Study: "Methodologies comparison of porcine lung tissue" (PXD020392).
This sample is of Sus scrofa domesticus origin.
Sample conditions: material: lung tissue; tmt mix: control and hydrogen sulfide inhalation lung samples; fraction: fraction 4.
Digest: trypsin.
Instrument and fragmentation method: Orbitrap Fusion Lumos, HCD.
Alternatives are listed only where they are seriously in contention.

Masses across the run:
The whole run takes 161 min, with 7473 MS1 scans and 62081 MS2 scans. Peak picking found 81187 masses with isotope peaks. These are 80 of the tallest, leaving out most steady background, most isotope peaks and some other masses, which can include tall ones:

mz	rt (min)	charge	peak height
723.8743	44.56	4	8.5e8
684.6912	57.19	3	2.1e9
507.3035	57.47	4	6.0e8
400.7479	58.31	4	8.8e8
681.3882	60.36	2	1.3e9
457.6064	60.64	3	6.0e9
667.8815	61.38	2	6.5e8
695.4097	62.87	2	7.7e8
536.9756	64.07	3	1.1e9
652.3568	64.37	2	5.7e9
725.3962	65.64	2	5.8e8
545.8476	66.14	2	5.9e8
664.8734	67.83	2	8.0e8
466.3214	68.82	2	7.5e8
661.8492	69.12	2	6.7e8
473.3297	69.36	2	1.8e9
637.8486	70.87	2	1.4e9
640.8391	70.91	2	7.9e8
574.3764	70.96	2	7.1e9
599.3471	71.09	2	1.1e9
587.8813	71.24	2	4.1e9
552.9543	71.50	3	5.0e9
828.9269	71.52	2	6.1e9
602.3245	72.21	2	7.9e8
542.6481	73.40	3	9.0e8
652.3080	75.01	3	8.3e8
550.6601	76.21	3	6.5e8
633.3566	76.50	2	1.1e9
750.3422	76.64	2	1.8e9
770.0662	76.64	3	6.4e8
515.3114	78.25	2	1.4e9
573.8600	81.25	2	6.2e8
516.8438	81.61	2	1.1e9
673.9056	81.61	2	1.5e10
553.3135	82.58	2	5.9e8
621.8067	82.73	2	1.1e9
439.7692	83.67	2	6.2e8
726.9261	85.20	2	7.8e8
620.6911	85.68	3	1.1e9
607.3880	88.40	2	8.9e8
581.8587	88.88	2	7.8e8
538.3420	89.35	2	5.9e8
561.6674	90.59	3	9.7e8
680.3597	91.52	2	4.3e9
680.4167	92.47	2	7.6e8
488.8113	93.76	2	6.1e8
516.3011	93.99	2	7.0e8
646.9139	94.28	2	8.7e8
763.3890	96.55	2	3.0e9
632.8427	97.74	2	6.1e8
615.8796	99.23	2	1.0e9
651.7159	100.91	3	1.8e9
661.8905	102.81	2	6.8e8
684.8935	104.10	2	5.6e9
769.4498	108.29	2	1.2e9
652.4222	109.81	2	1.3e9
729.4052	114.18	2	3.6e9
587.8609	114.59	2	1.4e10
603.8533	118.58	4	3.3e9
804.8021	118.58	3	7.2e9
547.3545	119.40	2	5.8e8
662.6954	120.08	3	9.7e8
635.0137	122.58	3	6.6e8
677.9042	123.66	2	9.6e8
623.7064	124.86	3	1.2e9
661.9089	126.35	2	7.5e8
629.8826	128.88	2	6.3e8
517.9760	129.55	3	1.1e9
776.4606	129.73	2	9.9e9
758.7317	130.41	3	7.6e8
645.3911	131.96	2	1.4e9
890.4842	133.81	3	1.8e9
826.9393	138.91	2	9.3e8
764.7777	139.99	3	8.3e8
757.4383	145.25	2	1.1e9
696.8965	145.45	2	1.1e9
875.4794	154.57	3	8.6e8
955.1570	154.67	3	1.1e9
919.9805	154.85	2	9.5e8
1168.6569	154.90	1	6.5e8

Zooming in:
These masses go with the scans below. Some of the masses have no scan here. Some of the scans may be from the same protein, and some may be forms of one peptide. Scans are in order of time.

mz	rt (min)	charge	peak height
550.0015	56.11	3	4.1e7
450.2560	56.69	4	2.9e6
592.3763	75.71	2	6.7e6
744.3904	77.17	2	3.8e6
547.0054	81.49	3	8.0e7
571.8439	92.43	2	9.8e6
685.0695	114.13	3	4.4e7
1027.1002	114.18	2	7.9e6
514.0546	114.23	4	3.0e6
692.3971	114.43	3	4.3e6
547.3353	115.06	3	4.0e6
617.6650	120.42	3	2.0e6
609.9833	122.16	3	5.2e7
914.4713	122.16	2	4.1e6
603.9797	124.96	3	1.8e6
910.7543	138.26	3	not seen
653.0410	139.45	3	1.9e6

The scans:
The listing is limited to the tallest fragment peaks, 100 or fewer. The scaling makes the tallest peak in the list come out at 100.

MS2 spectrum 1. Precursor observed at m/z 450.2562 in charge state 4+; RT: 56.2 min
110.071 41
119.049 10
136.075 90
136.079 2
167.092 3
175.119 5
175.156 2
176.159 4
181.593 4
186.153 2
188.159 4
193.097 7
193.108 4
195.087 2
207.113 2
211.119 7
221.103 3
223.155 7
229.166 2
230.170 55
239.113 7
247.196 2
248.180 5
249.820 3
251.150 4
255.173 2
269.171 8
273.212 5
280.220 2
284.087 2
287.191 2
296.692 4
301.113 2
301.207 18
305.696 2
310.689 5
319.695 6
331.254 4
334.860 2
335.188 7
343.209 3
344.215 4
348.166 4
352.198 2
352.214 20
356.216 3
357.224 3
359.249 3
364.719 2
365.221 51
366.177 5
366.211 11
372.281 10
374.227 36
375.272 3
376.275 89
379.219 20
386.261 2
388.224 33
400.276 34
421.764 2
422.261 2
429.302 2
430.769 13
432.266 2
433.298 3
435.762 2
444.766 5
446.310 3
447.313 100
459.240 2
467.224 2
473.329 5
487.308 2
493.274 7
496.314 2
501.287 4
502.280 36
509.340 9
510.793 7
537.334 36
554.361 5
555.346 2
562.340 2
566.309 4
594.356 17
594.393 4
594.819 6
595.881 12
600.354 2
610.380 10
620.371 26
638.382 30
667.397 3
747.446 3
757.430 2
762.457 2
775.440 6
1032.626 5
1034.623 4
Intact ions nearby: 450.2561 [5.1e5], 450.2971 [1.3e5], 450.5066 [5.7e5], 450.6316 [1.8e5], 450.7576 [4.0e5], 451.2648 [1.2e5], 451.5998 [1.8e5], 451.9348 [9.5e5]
Annotation:
110.071	Imm-H
136.075	Imm-Y
211.119	internal HT-CO
221.103	internal HT-H2O
223.155	internal HI-CO
230.170	whole tag
239.113	internal HT
251.150	internal HI
269.171	b3++
273.212	a1
301.113	internal N[+0.9840]QG
301.207	b1
310.689	b4-H2O++
319.695	b4++
335.188	b7+++
352.198	internal THI
359.249	y1-NH3
366.177	internal HIN[+0.9840]
372.281	a2
376.275	y1
379.219	b5-H2O++
388.224	b5++
400.276	b2
429.302	y2-H2O
435.762	b6-H2O++
444.766	b6++
447.313	y2
467.224	internal THIN[+0.9840]
493.274	b7-H2O++
502.280	b7++
509.340	a3
537.334	b3
566.309	b8++
594.819	b9++
610.380	y3
620.371	b4-H2O
638.382	b4
667.397	y4
747.446	a5
757.430	b5-H2O
775.440	b5
Proposed peptide: [+229.1629]-AVHTHIN[+0.9840]QGYAK[+229.1629]
Confidence in the match: near certain, 98%
Source protein: Protein NipSnap homolog 3A isoform 1 (A0A4X1VE34)

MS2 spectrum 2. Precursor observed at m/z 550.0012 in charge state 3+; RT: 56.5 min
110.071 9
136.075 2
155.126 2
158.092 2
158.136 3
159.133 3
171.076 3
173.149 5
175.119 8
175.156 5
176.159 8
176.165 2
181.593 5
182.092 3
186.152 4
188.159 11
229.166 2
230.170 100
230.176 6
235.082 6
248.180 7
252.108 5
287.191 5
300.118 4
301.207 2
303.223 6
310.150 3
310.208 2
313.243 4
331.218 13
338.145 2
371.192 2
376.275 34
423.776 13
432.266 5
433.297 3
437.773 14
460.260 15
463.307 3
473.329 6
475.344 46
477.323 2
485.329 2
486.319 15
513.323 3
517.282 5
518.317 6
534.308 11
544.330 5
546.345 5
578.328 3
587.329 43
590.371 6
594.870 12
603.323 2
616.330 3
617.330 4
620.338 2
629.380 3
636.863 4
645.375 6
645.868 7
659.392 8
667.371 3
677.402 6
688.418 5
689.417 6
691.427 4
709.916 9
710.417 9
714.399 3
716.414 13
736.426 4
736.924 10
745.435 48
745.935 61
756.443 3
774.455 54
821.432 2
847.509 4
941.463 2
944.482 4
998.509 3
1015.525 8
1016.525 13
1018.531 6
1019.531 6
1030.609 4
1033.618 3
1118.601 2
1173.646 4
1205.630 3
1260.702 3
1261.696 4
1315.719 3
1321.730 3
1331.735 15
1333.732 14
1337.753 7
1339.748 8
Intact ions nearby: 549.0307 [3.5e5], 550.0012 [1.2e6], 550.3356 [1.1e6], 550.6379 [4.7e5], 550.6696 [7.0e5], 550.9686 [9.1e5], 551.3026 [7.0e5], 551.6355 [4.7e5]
Annotation:
230.170	whole tag
300.118	internal PSD
303.223	a1
331.218	b1
376.275	y1
432.266	a2
437.773	b4++
460.260	b2
475.344	y2
517.282	b3
544.330	precursor-NH3+++
578.328	b7-H2O++
587.329	b7++
590.371	y3
594.870	y7++
636.863	b8++
659.392	y8++
677.402	y4
756.443	y5-H2O
774.455	y5
1173.646	b7
Proposed peptide: [+229.1629]-TEGK[+229.1629]PSDVK[+229.1629]
Confidence in the match: near certain, 99%
Source protein: Microtubule-associated protein (A0A480TI18)

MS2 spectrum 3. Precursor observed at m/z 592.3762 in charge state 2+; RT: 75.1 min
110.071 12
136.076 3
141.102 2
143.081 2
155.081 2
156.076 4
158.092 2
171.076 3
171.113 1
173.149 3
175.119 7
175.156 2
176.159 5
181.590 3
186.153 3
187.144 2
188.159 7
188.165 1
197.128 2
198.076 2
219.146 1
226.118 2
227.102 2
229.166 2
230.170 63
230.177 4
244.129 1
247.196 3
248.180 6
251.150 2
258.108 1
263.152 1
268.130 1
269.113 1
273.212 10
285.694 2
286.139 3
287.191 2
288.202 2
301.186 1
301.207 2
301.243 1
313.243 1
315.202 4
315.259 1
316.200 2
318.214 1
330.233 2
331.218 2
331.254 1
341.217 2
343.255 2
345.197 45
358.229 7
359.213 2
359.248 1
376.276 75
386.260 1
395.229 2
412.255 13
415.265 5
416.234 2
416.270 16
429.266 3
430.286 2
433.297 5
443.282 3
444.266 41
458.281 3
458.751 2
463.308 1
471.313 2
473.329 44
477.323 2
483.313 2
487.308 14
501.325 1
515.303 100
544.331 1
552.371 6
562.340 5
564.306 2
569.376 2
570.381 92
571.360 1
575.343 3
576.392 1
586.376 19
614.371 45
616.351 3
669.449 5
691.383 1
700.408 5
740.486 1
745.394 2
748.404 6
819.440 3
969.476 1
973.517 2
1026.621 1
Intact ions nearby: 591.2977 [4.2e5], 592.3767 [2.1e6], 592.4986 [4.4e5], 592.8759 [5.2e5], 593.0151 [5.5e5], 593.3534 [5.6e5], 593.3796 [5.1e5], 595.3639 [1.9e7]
Annotation:
171.113	internal VA
197.128	internal VP
230.170	whole tag
345.197	b1
359.248	y1-NH3
376.276	y1
416.270	a2
444.266	b2
473.329	y2
487.308	a3
515.303	b3
552.371	y3-H2O
570.381	y3
586.376	a4
614.371	b4
669.449	y4
740.486	y5
Proposed peptide: [+229.1629]-DVAVPPK[+229.1629]
Confidence in the match: near certain, 98%
Source protein: Microtubule-associated protein (A0A480TI18)

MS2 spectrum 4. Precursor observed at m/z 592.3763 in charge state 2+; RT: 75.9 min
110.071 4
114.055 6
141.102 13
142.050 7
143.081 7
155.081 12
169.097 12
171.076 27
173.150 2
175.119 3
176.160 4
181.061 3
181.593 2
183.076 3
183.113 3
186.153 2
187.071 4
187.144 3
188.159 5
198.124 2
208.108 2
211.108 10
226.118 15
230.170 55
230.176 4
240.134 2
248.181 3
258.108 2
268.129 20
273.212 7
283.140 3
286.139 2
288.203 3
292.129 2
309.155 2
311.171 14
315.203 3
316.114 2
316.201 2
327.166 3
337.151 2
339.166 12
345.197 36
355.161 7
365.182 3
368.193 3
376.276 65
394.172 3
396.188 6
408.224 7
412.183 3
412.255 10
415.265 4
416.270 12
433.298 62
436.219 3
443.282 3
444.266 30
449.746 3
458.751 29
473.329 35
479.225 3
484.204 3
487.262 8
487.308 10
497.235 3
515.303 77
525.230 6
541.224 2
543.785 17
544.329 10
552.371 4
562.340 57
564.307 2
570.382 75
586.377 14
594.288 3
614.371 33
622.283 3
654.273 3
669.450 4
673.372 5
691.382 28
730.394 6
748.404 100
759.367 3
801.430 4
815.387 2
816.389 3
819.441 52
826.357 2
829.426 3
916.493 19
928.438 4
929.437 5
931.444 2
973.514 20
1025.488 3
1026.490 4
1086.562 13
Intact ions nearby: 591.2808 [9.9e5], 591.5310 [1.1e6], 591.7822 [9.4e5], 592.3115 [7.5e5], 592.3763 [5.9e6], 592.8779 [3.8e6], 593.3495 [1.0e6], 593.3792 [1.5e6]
The same precursor as scan 3. Shared peaks include that scan's b1, b2, b3, b4, y1, y2, y3 and y4.
Annotation:
230.170	whole tag
345.197	b1
376.276	y1
416.270	a2
444.266	b2
473.329	y2
487.308	a3
515.303	b3
552.371	y3-H2O
570.382	y3
586.377	a4
614.371	b4
669.450	y4
Proposed peptide: [+229.1629]-DVAVPPK[+229.1629]
Confidence in the match: near certain, 99%
Source protein: Microtubule-associated protein (A0A480TI18)

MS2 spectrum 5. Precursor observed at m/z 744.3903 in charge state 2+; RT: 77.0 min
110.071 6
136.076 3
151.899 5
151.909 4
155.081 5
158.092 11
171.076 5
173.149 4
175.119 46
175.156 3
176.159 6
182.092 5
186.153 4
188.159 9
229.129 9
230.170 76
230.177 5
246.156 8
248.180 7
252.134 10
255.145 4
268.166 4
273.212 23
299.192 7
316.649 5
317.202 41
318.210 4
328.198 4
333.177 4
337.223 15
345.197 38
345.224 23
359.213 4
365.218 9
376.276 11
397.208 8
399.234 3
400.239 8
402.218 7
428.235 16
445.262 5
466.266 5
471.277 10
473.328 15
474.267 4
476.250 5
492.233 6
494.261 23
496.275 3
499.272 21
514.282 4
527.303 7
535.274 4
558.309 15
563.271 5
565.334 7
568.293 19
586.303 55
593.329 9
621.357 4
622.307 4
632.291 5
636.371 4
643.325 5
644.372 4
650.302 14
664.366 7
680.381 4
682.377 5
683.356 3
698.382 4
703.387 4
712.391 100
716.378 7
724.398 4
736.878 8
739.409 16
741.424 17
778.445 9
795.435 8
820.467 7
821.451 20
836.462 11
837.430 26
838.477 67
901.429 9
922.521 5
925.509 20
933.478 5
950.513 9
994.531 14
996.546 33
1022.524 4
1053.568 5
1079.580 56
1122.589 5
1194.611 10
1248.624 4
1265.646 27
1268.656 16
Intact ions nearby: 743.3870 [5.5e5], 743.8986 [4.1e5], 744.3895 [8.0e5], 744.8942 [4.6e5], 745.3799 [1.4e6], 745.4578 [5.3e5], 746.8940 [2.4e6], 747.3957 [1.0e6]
Annotation:
158.092	y1-NH3
175.119	y1
229.129	y2-NH3
230.170	whole tag
246.156	y2
252.134	internal PPG
268.166	internal PGI
317.202	a1
328.198	y3-NH3
345.197	b1
345.224	y3
365.218	internal PPGI
397.208	internal PGIE
428.235	b2-CH4SO
474.267	y4
492.233	b2
494.261	internal PPGIE
496.275	internal PGIEV
499.272	b3-CH4SO
535.274	a3
563.271	b3
586.303	b4-CH4SO
593.329	internal PPGIEV
622.307	a4
632.291	b4-H2O
644.372	y6
650.302	b4
683.356	b5-CH4SO
712.391	precursor-CH4SO++
724.398	y7-NH3
741.424	y7
820.467	y8-H2O
821.451	y8-NH3
837.430	b7-CH4SO
838.477	y8
901.429	b7
925.509	y9
950.513	b8-CH4SO
996.546	y10
1079.580	y11-CH4SO
Proposed peptide: [+229.1629]-DM[+15.9949]ASPPGIEVAR
Confidence in the match: near certain, 99%
Source protein: Microtubule-associated protein (A0A480TI18)

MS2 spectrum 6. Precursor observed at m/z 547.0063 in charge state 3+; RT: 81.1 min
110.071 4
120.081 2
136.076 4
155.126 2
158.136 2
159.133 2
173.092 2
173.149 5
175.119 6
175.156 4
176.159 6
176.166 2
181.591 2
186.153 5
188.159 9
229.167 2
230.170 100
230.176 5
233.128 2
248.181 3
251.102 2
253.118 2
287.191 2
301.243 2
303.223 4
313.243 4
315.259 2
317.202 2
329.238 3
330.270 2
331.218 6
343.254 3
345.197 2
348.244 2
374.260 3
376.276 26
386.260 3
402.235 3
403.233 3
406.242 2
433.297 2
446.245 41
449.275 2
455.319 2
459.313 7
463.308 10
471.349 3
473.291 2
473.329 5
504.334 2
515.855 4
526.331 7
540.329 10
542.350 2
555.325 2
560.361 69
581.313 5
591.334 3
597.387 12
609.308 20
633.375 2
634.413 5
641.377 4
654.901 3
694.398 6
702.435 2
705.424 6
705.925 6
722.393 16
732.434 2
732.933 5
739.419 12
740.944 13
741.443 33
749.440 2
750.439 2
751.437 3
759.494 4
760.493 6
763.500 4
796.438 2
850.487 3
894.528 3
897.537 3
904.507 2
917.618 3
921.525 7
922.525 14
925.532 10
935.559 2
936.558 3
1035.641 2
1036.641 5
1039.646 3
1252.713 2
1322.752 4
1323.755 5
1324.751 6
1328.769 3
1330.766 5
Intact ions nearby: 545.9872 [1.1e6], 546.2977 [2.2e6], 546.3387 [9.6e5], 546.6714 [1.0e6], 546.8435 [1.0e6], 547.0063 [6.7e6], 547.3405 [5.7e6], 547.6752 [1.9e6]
Annotation:
136.076	Imm-Y
230.170	whole tag
303.223	a1
331.218	b1
376.276	y1
446.245	b2
459.313	y4++
463.308	y2
515.855	y5++
540.329	b5++
542.350	y3-H2O
560.361	y3
581.313	a3
597.387	y6++
609.308	b3
634.413	internal YLK[+229.1629]
654.901	y7++
694.398	a4
722.393	b4
749.440	internal DYLK[+229.1629]
917.618	y4
Proposed peptide: [+229.1629]-TDYLK[+229.1629]PSK[+229.1629]
Confidence in the match: near certain, 99%
Source protein: Protein NipSnap homolog 3A isoform 1 (A0A4X1VE34)

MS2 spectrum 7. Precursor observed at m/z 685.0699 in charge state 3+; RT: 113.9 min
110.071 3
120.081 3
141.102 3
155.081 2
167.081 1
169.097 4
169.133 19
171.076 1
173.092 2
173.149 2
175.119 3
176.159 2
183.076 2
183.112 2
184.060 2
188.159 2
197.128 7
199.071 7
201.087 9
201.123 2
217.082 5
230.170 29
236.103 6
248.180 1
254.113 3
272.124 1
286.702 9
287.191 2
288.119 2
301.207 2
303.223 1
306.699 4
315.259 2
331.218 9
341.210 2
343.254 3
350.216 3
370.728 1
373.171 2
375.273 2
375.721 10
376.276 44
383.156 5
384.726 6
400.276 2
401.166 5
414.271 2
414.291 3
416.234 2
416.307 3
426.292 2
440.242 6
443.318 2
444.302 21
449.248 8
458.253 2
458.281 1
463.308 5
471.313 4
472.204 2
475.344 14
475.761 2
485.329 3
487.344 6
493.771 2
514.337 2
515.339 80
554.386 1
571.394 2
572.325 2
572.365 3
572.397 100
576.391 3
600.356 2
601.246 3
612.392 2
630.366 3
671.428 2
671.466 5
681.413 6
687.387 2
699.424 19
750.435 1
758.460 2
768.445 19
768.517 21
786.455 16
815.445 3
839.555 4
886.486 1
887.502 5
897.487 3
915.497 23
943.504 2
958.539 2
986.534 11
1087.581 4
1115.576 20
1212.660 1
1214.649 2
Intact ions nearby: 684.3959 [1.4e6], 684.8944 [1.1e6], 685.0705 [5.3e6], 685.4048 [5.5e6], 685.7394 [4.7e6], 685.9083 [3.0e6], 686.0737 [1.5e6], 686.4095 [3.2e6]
Annotation:
141.102	internal AP-CO
169.097	internal AP
169.133	internal PV-CO
173.092	internal EA-CO
183.076	internal EA-H2O
197.128	internal PV
199.071	internal SE-H2O
201.087	internal EA
217.082	internal SE
230.170	whole tag
254.113	internal PSS-H2O
272.124	internal PSS
286.702	y3++
288.119	internal SEA
303.223	a1
331.218	b1
376.276	y1
401.166	internal PSSE
416.307	a2
426.292	b2-H2O
444.302	b2
472.204	internal PSSEA
475.344	y2
487.344	a3
515.339	b3
554.386	y3-H2O
572.397	y3
601.246	internal PSSEAE
612.392	b4
671.428	a5
671.466	y4
681.413	b5-H2O
699.424	b5
758.460	a6
768.445	b6-H2O
768.517	y5
786.455	b6
839.555	y6
887.502	a7
897.487	b7-H2O
915.497	b7
958.539	a8
986.534	b8
1087.581	a9
1115.576	b9
1214.649	b10
Proposed peptide: [+229.1629]-TLAPSSEAEVAPVPVK[+229.1629]
Confidence in the match: near certain, 99%
Source protein: Microtubule-associated protein (A0A480TI18)
Likely interfering peptide: [+229.1629]-AITDGQAGFGNDTLSK[+229.1629], charge 3, m/z 685.04; its peaks: b2 414.291, y2 463.308, y3 576.391, b4 630.366, b5 687.387, b6 815.445, b7 886.486, b8 943.504

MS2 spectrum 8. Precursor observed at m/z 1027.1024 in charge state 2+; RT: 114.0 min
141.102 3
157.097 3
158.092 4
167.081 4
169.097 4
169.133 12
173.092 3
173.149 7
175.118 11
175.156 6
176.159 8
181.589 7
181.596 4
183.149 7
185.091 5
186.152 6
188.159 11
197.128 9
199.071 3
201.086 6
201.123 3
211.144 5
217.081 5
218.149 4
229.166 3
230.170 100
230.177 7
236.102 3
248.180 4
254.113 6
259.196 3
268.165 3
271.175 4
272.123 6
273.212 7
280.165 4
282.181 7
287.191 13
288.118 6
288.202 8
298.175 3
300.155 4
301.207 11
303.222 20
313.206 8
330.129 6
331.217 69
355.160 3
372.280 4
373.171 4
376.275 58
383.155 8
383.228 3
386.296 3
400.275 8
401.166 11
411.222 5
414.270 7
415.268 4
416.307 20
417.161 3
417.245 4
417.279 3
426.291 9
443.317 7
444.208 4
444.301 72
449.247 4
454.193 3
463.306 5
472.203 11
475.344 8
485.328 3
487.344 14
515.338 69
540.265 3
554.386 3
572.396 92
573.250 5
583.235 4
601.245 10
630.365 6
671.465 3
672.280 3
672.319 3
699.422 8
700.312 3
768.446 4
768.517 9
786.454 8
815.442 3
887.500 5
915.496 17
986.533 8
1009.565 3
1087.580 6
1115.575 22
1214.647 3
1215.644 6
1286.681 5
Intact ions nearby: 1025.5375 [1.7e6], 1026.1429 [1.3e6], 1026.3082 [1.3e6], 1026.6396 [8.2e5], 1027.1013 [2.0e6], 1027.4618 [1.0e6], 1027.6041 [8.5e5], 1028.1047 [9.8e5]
The same neutral mass as scan 7, at another charge and at about the same time. Recurring here: that scan's b8, b9, b10, y1, y2, y3, y4 and y5.
Annotation:
141.102	internal AP-CO
157.097	internal PS-CO
167.081	internal PS-H2O
169.097	internal AP
169.133	internal PV-CO
173.092	internal EA-CO
185.091	internal PS
197.128	internal PV
199.071	internal SE-H2O
201.086	internal EA
217.081	internal SE
230.170	whole tag
254.113	internal PSS-H2O
268.165	internal VAP
272.123	internal PSS
282.181	internal LAP
288.118	internal SEA
300.155	internal AEV
303.222	a1
330.129	internal EAE
331.217	b1
376.275	y1
401.166	internal PSSE
416.307	a2
417.161	internal SEAE
426.291	b2-H2O
444.301	b2
472.203	internal PSSEA
475.344	y2
487.344	a3
515.338	b3
554.386	y3-H2O
572.396	y3
601.245	internal PSSEAE
671.465	y4
699.422	b5
768.446	b6-H2O
768.517	y5
786.454	b6
887.500	a7
915.496	b7
986.533	b8
1087.580	a9
1115.575	b9
1214.647	b10
Proposed peptide: [+229.1629]-TLAPSSEAEVAPVPVK[+229.1629]
Confidence in the match: near certain, 99%
Source protein: Microtubule-associated protein (A0A480TI18)

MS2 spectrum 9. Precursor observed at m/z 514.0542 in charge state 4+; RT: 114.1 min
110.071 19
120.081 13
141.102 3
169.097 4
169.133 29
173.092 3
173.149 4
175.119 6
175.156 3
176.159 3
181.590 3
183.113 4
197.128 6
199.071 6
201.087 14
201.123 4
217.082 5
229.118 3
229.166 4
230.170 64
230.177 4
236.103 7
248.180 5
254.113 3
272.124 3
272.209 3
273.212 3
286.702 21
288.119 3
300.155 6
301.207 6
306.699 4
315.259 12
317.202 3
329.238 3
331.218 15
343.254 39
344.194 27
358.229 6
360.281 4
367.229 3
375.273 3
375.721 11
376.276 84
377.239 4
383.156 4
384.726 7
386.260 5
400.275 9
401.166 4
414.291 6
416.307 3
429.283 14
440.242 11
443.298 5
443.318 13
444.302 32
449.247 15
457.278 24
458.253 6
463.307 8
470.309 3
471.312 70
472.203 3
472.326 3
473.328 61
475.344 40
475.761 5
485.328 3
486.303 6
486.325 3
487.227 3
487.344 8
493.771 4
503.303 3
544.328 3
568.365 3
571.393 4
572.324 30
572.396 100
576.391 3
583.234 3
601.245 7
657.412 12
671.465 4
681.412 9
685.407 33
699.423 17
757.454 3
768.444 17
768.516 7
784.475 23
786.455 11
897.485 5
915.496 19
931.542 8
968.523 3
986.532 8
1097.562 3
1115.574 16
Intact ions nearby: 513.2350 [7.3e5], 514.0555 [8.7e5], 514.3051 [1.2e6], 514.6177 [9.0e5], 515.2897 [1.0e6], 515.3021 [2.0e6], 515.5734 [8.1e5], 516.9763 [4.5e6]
The same neutral mass as scan 7, at another charge and at about the same time. The peaks in common include scan 7's b8, b9, y1, y2, y3, y3++, y4 and y5.
Annotation:
230.170	whole tag
254.113	internal PSS-H2O
272.124	internal PSS
286.702	y3++
288.119	internal SEA
300.155	internal AEV
331.218	b1
376.276	y1
401.166	internal PSSE
416.307	a2
444.302	b2
472.203	internal PSSEA
475.344	y2
487.344	a3
572.396	y3
601.245	internal PSSEAE
671.465	y4
681.412	b5-H2O
699.423	b5
768.444	b6-H2O
768.516	y5
786.455	b6
897.485	b7-H2O
915.496	b7
968.523	b8-H2O
986.532	b8
1097.562	b9-H2O
1115.574	b9
Proposed peptide: [+229.1629]-TLAPSSEAEVAPVPVK[+229.1629]
Confidence in the match: near certain, 99%
Source protein: Microtubule-associated protein (A0A480TI18)

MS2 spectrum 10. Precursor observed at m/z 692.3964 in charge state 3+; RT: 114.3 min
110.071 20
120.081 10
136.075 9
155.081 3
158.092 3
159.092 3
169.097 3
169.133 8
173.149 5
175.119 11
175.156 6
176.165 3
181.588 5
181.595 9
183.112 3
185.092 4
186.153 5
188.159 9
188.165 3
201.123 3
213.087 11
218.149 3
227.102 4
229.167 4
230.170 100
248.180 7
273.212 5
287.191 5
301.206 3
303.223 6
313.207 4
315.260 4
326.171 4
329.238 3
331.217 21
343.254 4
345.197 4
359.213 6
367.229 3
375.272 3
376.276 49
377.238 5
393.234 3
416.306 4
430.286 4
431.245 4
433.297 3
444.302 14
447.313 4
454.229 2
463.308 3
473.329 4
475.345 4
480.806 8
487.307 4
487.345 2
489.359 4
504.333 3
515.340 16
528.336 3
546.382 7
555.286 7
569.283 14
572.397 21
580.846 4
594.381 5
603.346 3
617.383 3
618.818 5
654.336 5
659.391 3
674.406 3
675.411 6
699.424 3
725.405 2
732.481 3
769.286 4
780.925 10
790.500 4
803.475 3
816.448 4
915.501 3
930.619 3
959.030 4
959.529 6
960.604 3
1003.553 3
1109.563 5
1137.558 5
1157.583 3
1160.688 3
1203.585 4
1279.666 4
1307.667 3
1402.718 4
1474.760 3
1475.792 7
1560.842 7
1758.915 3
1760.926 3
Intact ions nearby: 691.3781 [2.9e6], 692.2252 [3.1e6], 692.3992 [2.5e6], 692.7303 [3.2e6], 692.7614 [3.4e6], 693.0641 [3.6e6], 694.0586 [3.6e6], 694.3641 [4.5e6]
Against scan 8, this peptide measures about 21.98 Da heavier. The peaks in common include that scan's b1, b2, b3, b5, b7, y1, y2 and y3. Moved by the same mass: scan 8's b9 to 1137.558.
Annotation:
230.170	whole tag
303.223	a1
331.217	b1
376.276	y1
416.306	a2
444.302	b2
475.345	y2
487.345	a3
515.340	b3
572.397	y3
580.846	y9++
594.381	b4-H2O
699.424	b5
780.925	y13++
816.448	y14++
915.501	b7
1109.563	a9
1137.558	b9
1160.688	y9
1279.666	a11
1307.667	b11
1560.842	y13
Proposed peptide: [+229.1629]-TLAPSSEAEVAPVPVK[+229.1629] with a sodium ion in place of a proton (+21.982 Da) (unlocalised)
Confidence in the match: very likely, 90%
Source protein: Microtubule-associated protein (A0A480TI18)

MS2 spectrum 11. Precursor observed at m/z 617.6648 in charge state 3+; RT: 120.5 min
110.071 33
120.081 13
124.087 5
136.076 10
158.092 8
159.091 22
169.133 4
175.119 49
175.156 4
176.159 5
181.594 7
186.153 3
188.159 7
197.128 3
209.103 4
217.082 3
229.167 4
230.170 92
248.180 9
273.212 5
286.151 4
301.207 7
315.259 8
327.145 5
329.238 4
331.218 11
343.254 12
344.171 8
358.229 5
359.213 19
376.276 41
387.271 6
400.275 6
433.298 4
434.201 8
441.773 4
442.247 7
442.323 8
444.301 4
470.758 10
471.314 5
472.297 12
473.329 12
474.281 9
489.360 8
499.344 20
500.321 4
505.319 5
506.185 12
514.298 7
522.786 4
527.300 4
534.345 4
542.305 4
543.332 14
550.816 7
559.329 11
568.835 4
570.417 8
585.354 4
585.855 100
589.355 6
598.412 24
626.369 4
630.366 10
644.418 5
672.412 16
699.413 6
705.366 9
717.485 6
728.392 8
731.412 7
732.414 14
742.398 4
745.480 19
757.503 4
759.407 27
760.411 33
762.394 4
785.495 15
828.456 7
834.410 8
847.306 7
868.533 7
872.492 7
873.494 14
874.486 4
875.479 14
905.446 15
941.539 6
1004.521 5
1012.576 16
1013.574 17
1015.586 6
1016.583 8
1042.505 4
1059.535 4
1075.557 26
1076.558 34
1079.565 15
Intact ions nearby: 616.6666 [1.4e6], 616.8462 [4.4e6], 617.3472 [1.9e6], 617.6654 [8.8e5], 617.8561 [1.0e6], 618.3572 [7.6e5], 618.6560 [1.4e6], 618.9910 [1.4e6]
Annotation:
110.071	Imm-H
120.081	Imm-F
136.076	Imm-Y
158.092	y1-NH3
175.119	y1
230.170	whole tag
315.259	a1
343.254	b1
441.773	b6++
442.323	b2
499.344	b3
542.305	y5-CH4SO
570.417	a4
598.412	b4
705.366	y6-CH4SO
717.485	a5
745.480	b5
834.410	y7-CH4SO
905.446	y8-CH4SO
1042.505	y9-CH4SO
Proposed peptide: [+229.1629]-LVGVFHAEYGM[+15.9949]LNR
Confidence in the match: toss-up, 50%
Source protein: Protein NipSnap homolog 3A isoform 1 (A0A4X1VE34), if the peptide is right
Likely interfering peptide: [+229.1629]-ELASELWR, charge 2, m/z 616.85; its peaks: b2 472.297, y3 474.281, b3 543.332, b4 630.366, b5 759.407, b6 872.492

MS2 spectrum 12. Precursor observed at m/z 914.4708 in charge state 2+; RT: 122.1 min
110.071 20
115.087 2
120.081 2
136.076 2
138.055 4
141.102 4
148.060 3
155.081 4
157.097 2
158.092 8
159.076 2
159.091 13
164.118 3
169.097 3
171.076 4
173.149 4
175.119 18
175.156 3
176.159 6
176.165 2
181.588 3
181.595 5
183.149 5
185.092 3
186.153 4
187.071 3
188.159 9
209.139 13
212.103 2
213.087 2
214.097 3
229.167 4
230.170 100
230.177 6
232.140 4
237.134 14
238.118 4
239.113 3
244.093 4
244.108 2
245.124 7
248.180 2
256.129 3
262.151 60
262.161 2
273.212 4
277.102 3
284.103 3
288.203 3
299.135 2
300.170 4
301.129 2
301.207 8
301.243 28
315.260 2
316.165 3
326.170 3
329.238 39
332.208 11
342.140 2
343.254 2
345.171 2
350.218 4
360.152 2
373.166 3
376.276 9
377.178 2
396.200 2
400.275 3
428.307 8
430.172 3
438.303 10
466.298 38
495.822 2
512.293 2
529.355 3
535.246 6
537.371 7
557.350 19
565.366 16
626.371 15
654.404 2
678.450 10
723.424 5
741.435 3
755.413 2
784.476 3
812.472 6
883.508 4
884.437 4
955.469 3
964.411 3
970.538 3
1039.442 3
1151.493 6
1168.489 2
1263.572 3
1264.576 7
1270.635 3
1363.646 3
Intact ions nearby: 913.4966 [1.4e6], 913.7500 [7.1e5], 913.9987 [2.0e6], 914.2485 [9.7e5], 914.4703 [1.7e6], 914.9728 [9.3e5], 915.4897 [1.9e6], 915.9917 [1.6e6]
Annotation:
110.071	Imm-H
158.092	y1-NH3
159.091	Imm-W
175.119	y1
230.170	whole tag
245.124	y2-NH3
262.151	y2
301.243	a1
329.238	b1
350.218	internal HVL
360.152	y3-NH3
377.178	y3
430.172	internal WNE
438.303	a2
466.298	b2
535.246	y5
537.371	a3
565.366	b3
678.450	b4
964.411	y8
1263.572	y10
Proposed peptide: [+229.1629]-VHVLWWNESADSR
Confidence in the match: near certain, 99%
Source protein: Protein NipSnap homolog 3A isoform 1 (A0A4X1VE34)

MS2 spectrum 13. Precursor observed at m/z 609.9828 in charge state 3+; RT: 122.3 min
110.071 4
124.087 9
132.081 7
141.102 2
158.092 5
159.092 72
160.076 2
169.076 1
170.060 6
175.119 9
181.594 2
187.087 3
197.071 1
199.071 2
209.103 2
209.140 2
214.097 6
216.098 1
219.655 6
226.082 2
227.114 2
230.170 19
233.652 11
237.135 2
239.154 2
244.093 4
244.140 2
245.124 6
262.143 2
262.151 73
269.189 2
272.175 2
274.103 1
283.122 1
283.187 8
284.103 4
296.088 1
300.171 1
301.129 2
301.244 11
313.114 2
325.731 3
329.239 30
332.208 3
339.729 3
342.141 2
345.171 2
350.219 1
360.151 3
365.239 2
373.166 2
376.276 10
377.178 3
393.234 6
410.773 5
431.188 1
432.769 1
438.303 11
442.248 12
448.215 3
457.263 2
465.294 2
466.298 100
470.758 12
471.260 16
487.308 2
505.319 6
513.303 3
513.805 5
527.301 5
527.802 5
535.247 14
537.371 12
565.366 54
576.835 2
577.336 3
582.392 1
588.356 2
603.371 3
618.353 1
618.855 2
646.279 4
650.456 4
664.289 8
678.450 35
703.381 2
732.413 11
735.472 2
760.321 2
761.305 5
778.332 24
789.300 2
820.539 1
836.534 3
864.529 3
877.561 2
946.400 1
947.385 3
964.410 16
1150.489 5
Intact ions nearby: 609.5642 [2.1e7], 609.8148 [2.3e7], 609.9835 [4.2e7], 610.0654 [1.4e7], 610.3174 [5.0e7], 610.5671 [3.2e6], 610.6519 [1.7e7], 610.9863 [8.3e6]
Same neutral mass as scan 12, in a different charge state and at about the same time. Recurring here: scan 12's b2, b3, b4, y1, y2, y3, y5 and y8.
Annotation:
110.071	Imm-H
158.092	y1-NH3
159.092	Imm-W
175.119	y1
209.140	internal HV-CO
216.098	y4-NH3++
226.082	internal NE-H2O
230.170	whole tag
233.652	b2++
237.135	internal HV
244.093	internal NE
244.140	y2-H2O
245.124	y2-NH3
262.151	y2
272.175	internal LW-CO
274.103	internal SAD
283.187	b3++
300.171	internal LW
301.129	internal WN
301.244	a1
329.239	b1
339.729	b4++
345.171	internal WW-CO
350.219	internal HVL
360.151	y3-NH3
373.166	internal WW
377.178	y3
431.188	y4-NH3
432.769	b5++
438.303	a2
448.215	y4
466.298	b2
535.247	y5
537.371	a3
565.366	b3
646.279	y6-H2O
650.456	a4
664.289	y6
678.450	b4
760.321	y7-H2O
761.305	y7-NH3
778.332	y7
836.534	a5
864.529	b5
946.400	y8-H2O
947.385	y8-NH3
964.410	y8
1150.489	y9
Proposed peptide: [+229.1629]-VHVLWWNESADSR
Confidence in the match: near certain, 99%
Source protein: Protein NipSnap homolog 3A isoform 1 (A0A4X1VE34)

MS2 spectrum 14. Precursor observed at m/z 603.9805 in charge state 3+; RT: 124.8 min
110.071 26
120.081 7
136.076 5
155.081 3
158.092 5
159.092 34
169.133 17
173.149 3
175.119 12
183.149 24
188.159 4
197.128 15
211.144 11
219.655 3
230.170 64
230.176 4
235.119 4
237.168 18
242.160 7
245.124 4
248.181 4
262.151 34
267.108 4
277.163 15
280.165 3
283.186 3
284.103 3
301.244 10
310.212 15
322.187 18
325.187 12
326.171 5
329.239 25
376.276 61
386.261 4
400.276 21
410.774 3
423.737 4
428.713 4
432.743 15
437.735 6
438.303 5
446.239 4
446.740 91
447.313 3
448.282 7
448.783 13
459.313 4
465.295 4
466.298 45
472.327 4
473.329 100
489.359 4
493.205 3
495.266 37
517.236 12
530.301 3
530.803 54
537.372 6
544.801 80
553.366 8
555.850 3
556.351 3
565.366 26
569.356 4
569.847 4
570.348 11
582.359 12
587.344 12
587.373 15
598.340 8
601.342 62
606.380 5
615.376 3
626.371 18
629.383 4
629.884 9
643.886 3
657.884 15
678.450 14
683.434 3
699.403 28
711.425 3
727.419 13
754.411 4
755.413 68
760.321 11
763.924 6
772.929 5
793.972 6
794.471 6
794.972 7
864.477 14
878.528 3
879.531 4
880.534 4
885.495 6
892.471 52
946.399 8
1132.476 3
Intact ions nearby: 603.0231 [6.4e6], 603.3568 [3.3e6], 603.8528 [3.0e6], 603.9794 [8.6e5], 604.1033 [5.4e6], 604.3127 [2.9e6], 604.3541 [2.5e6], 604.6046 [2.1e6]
Against scan 13, this peptide measures about 18.01 Da lighter. The peaks in common include scan 13's b1, b2, b3, b3++, b4, y1 and y2. Moved by the same mass: scan 13's y5 to 517.236, y7 to 760.321, y8 to 946.399, y9 to 1132.476.
Annotation:
110.071	Imm-H
158.092	y1-NH3
159.092	Imm-W
175.119	y1
230.170	whole tag
245.124	y2-NH3
262.151	y2
283.186	b3++
301.244	a1
329.239	b1
438.303	a2
466.298	b2
517.236	y5
537.372	a3
565.366	b3
678.450	b4
760.321	y7
946.399	y8
1132.476	y9
Proposed peptide: [+229.1629]-VHVLWWNES[-18.0106]ADSR
Confidence in the match: toss-up, 60%
Other candidates: [+229.1629]-VHVLWWNESAD[-18.0106]SR [long shot, 30%]
The peaks do not settle the modification site.
Source protein: Protein NipSnap homolog 3A isoform 1 (A0A4X1VE34)

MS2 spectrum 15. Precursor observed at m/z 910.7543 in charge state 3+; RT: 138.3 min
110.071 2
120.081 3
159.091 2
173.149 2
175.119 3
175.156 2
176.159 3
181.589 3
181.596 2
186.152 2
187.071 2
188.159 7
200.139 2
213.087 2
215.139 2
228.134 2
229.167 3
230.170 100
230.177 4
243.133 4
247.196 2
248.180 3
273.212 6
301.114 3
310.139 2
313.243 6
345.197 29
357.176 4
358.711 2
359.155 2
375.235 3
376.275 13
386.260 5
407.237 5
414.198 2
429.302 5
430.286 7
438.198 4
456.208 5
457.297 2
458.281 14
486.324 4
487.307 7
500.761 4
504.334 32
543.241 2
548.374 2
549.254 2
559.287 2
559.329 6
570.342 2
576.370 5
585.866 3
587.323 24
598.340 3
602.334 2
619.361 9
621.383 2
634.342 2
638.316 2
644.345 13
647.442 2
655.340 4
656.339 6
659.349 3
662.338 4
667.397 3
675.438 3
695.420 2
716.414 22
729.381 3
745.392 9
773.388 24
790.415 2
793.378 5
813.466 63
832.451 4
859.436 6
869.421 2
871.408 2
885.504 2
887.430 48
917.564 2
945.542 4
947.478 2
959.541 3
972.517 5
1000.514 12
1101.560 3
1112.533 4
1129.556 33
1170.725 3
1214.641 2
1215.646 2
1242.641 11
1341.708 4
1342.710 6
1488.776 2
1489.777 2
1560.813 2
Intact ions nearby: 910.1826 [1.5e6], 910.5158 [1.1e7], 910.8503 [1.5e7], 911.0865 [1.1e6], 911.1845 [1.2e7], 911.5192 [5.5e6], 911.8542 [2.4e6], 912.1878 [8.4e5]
Annotation:
159.091	Imm-W
175.119	y1
230.170	whole tag
345.197	b1
375.235	y3
549.254	b3
598.340	b4-CH4SO
634.342	a4
662.338	b4
729.381	b5-CH4SO
793.378	b5
832.451	y7
947.478	y8
Proposed peptide: [+229.1629]-DM[+15.9949]GIMWTQEETSEDSQLESLR
Confidence in the match: toss-up, 60%
Source protein: Microtubule-associated protein (A0A480TI18), if the peptide is right
Likely interfering peptide: [+229.1629]-DLEGENIEIVFAK[+229.1629]PPDQK[+229.1629], charge 3, m/z 910.52; its peaks: y1 376.275, b2 458.281, y2 504.334, b3 587.323, y3 619.361, b4 644.345, y4 716.414, b5 773.388, y5 813.466, b6 887.430, b7 1000.514, b8 1129.556, y6 1170.725, b9 1242.641, b10 1341.708, b11 1488.776

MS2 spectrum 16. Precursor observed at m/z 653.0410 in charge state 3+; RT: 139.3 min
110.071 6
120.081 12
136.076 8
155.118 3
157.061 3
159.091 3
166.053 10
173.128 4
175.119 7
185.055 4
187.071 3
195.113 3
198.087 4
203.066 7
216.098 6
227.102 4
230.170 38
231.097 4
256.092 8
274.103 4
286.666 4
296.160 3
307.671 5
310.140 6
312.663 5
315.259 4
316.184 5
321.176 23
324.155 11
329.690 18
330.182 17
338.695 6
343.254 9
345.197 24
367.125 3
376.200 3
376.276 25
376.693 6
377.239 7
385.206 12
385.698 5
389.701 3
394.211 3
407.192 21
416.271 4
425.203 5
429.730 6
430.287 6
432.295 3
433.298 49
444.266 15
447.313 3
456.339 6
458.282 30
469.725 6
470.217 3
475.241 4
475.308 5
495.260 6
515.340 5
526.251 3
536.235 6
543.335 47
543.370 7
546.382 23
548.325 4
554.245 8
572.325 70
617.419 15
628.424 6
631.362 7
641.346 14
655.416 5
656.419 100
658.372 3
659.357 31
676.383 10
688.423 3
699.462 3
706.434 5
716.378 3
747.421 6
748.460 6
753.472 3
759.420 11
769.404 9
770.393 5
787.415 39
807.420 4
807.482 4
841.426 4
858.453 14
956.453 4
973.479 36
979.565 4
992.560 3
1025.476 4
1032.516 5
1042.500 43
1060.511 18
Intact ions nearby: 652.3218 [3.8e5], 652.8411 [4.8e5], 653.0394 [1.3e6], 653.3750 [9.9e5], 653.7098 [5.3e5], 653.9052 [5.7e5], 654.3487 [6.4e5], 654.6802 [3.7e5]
Annotation:
230.170	whole tag
324.155	internal PPE
345.197	b1
376.276	y1
416.271	a2
425.203	internal PPET
433.298	y2
444.266	b2
515.340	a3
543.335	b3
546.382	y3
554.245	internal PPETE
617.419	y4
628.424	a4
656.419	b4
748.460	y5
753.472	b5
979.565	b7
Proposed peptide: [+229.1629]-DVVLPPETEMALGK[+229.1629]
Confidence in the match: near certain, 99%
Source protein: Microtubule-associated protein (A0A480TI18)

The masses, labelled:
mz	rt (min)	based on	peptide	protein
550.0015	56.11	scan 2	[+229.1629]-TEGK[+229.1629]PSDVK[+229.1629]	Microtubule-associated protein (A0A480TI18)
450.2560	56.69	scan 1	[+229.1629]-AVHTHIN[+0.9840]QGYAK[+229.1629]	Protein NipSnap homolog 3A isoform 1 (A0A4X1VE34)
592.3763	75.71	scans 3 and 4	[+229.1629]-DVAVPPK[+229.1629]	Microtubule-associated protein (A0A480TI18)
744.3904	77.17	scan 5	[+229.1629]-DM[+15.9949]ASPPGIEVAR	Microtubule-associated protein (A0A480TI18)
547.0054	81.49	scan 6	[+229.1629]-TDYLK[+229.1629]PSK[+229.1629]	Protein NipSnap homolog 3A isoform 1 (A0A4X1VE34)
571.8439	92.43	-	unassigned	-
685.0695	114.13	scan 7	[+229.1629]-TLAPSSEAEVAPVPVK[+229.1629]	Microtubule-associated protein (A0A480TI18)
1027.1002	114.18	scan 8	[+229.1629]-TLAPSSEAEVAPVPVK[+229.1629]	Microtubule-associated protein (A0A480TI18)
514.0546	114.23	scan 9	[+229.1629]-TLAPSSEAEVAPVPVK[+229.1629]	Microtubule-associated protein (A0A480TI18)
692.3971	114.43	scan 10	[+229.1629]-TLAPSSEAEVAPVPVK[+229.1629] plus a sodium ion in place of a proton (+21.982 Da), site not determined	Microtubule-associated protein (A0A480TI18)
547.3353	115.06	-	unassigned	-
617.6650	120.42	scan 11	[+229.1629]-LVGVFHAEYGM[+15.9949]LNR (uncertain)	Protein NipSnap homolog 3A isoform 1 (A0A4X1VE34), if the peptide is right
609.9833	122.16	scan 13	[+229.1629]-VHVLWWNESADSR	Protein NipSnap homolog 3A isoform 1 (A0A4X1VE34)
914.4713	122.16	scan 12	[+229.1629]-VHVLWWNESADSR	Protein NipSnap homolog 3A isoform 1 (A0A4X1VE34)
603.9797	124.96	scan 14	[+229.1629]-VHVLWWNES[-18.0106]ADSR (site uncertain)	Protein NipSnap homolog 3A isoform 1 (A0A4X1VE34)
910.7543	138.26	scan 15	[+229.1629]-DM[+15.9949]GIMWTQEETSEDSQLESLR (uncertain)	Microtubule-associated protein (A0A480TI18), if the peptide is right
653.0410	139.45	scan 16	[+229.1629]-DVVLPPETEMALGK[+229.1629]	Microtubule-associated protein (A0A480TI18)

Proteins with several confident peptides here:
- Scans 1, 6, 12, 13 and 14: 3 peptides of Protein NipSnap homolog 3A isoform 1 (A0A4X1VE34). These scans cover residues 41-48, 168-179 and 194-206 of its 247 residues. Scan 11 may belong here too.
- Scans 2, 3, 4, 5, 7, 8, 9, 10 and 16: 5 peptides of Microtubule-associated protein (A0A480TI18). These scans cover residues 466-477, 494-507, 520-526, 540-555 and 1924-1932 of its 2298 residues. Scan 15 may belong here too.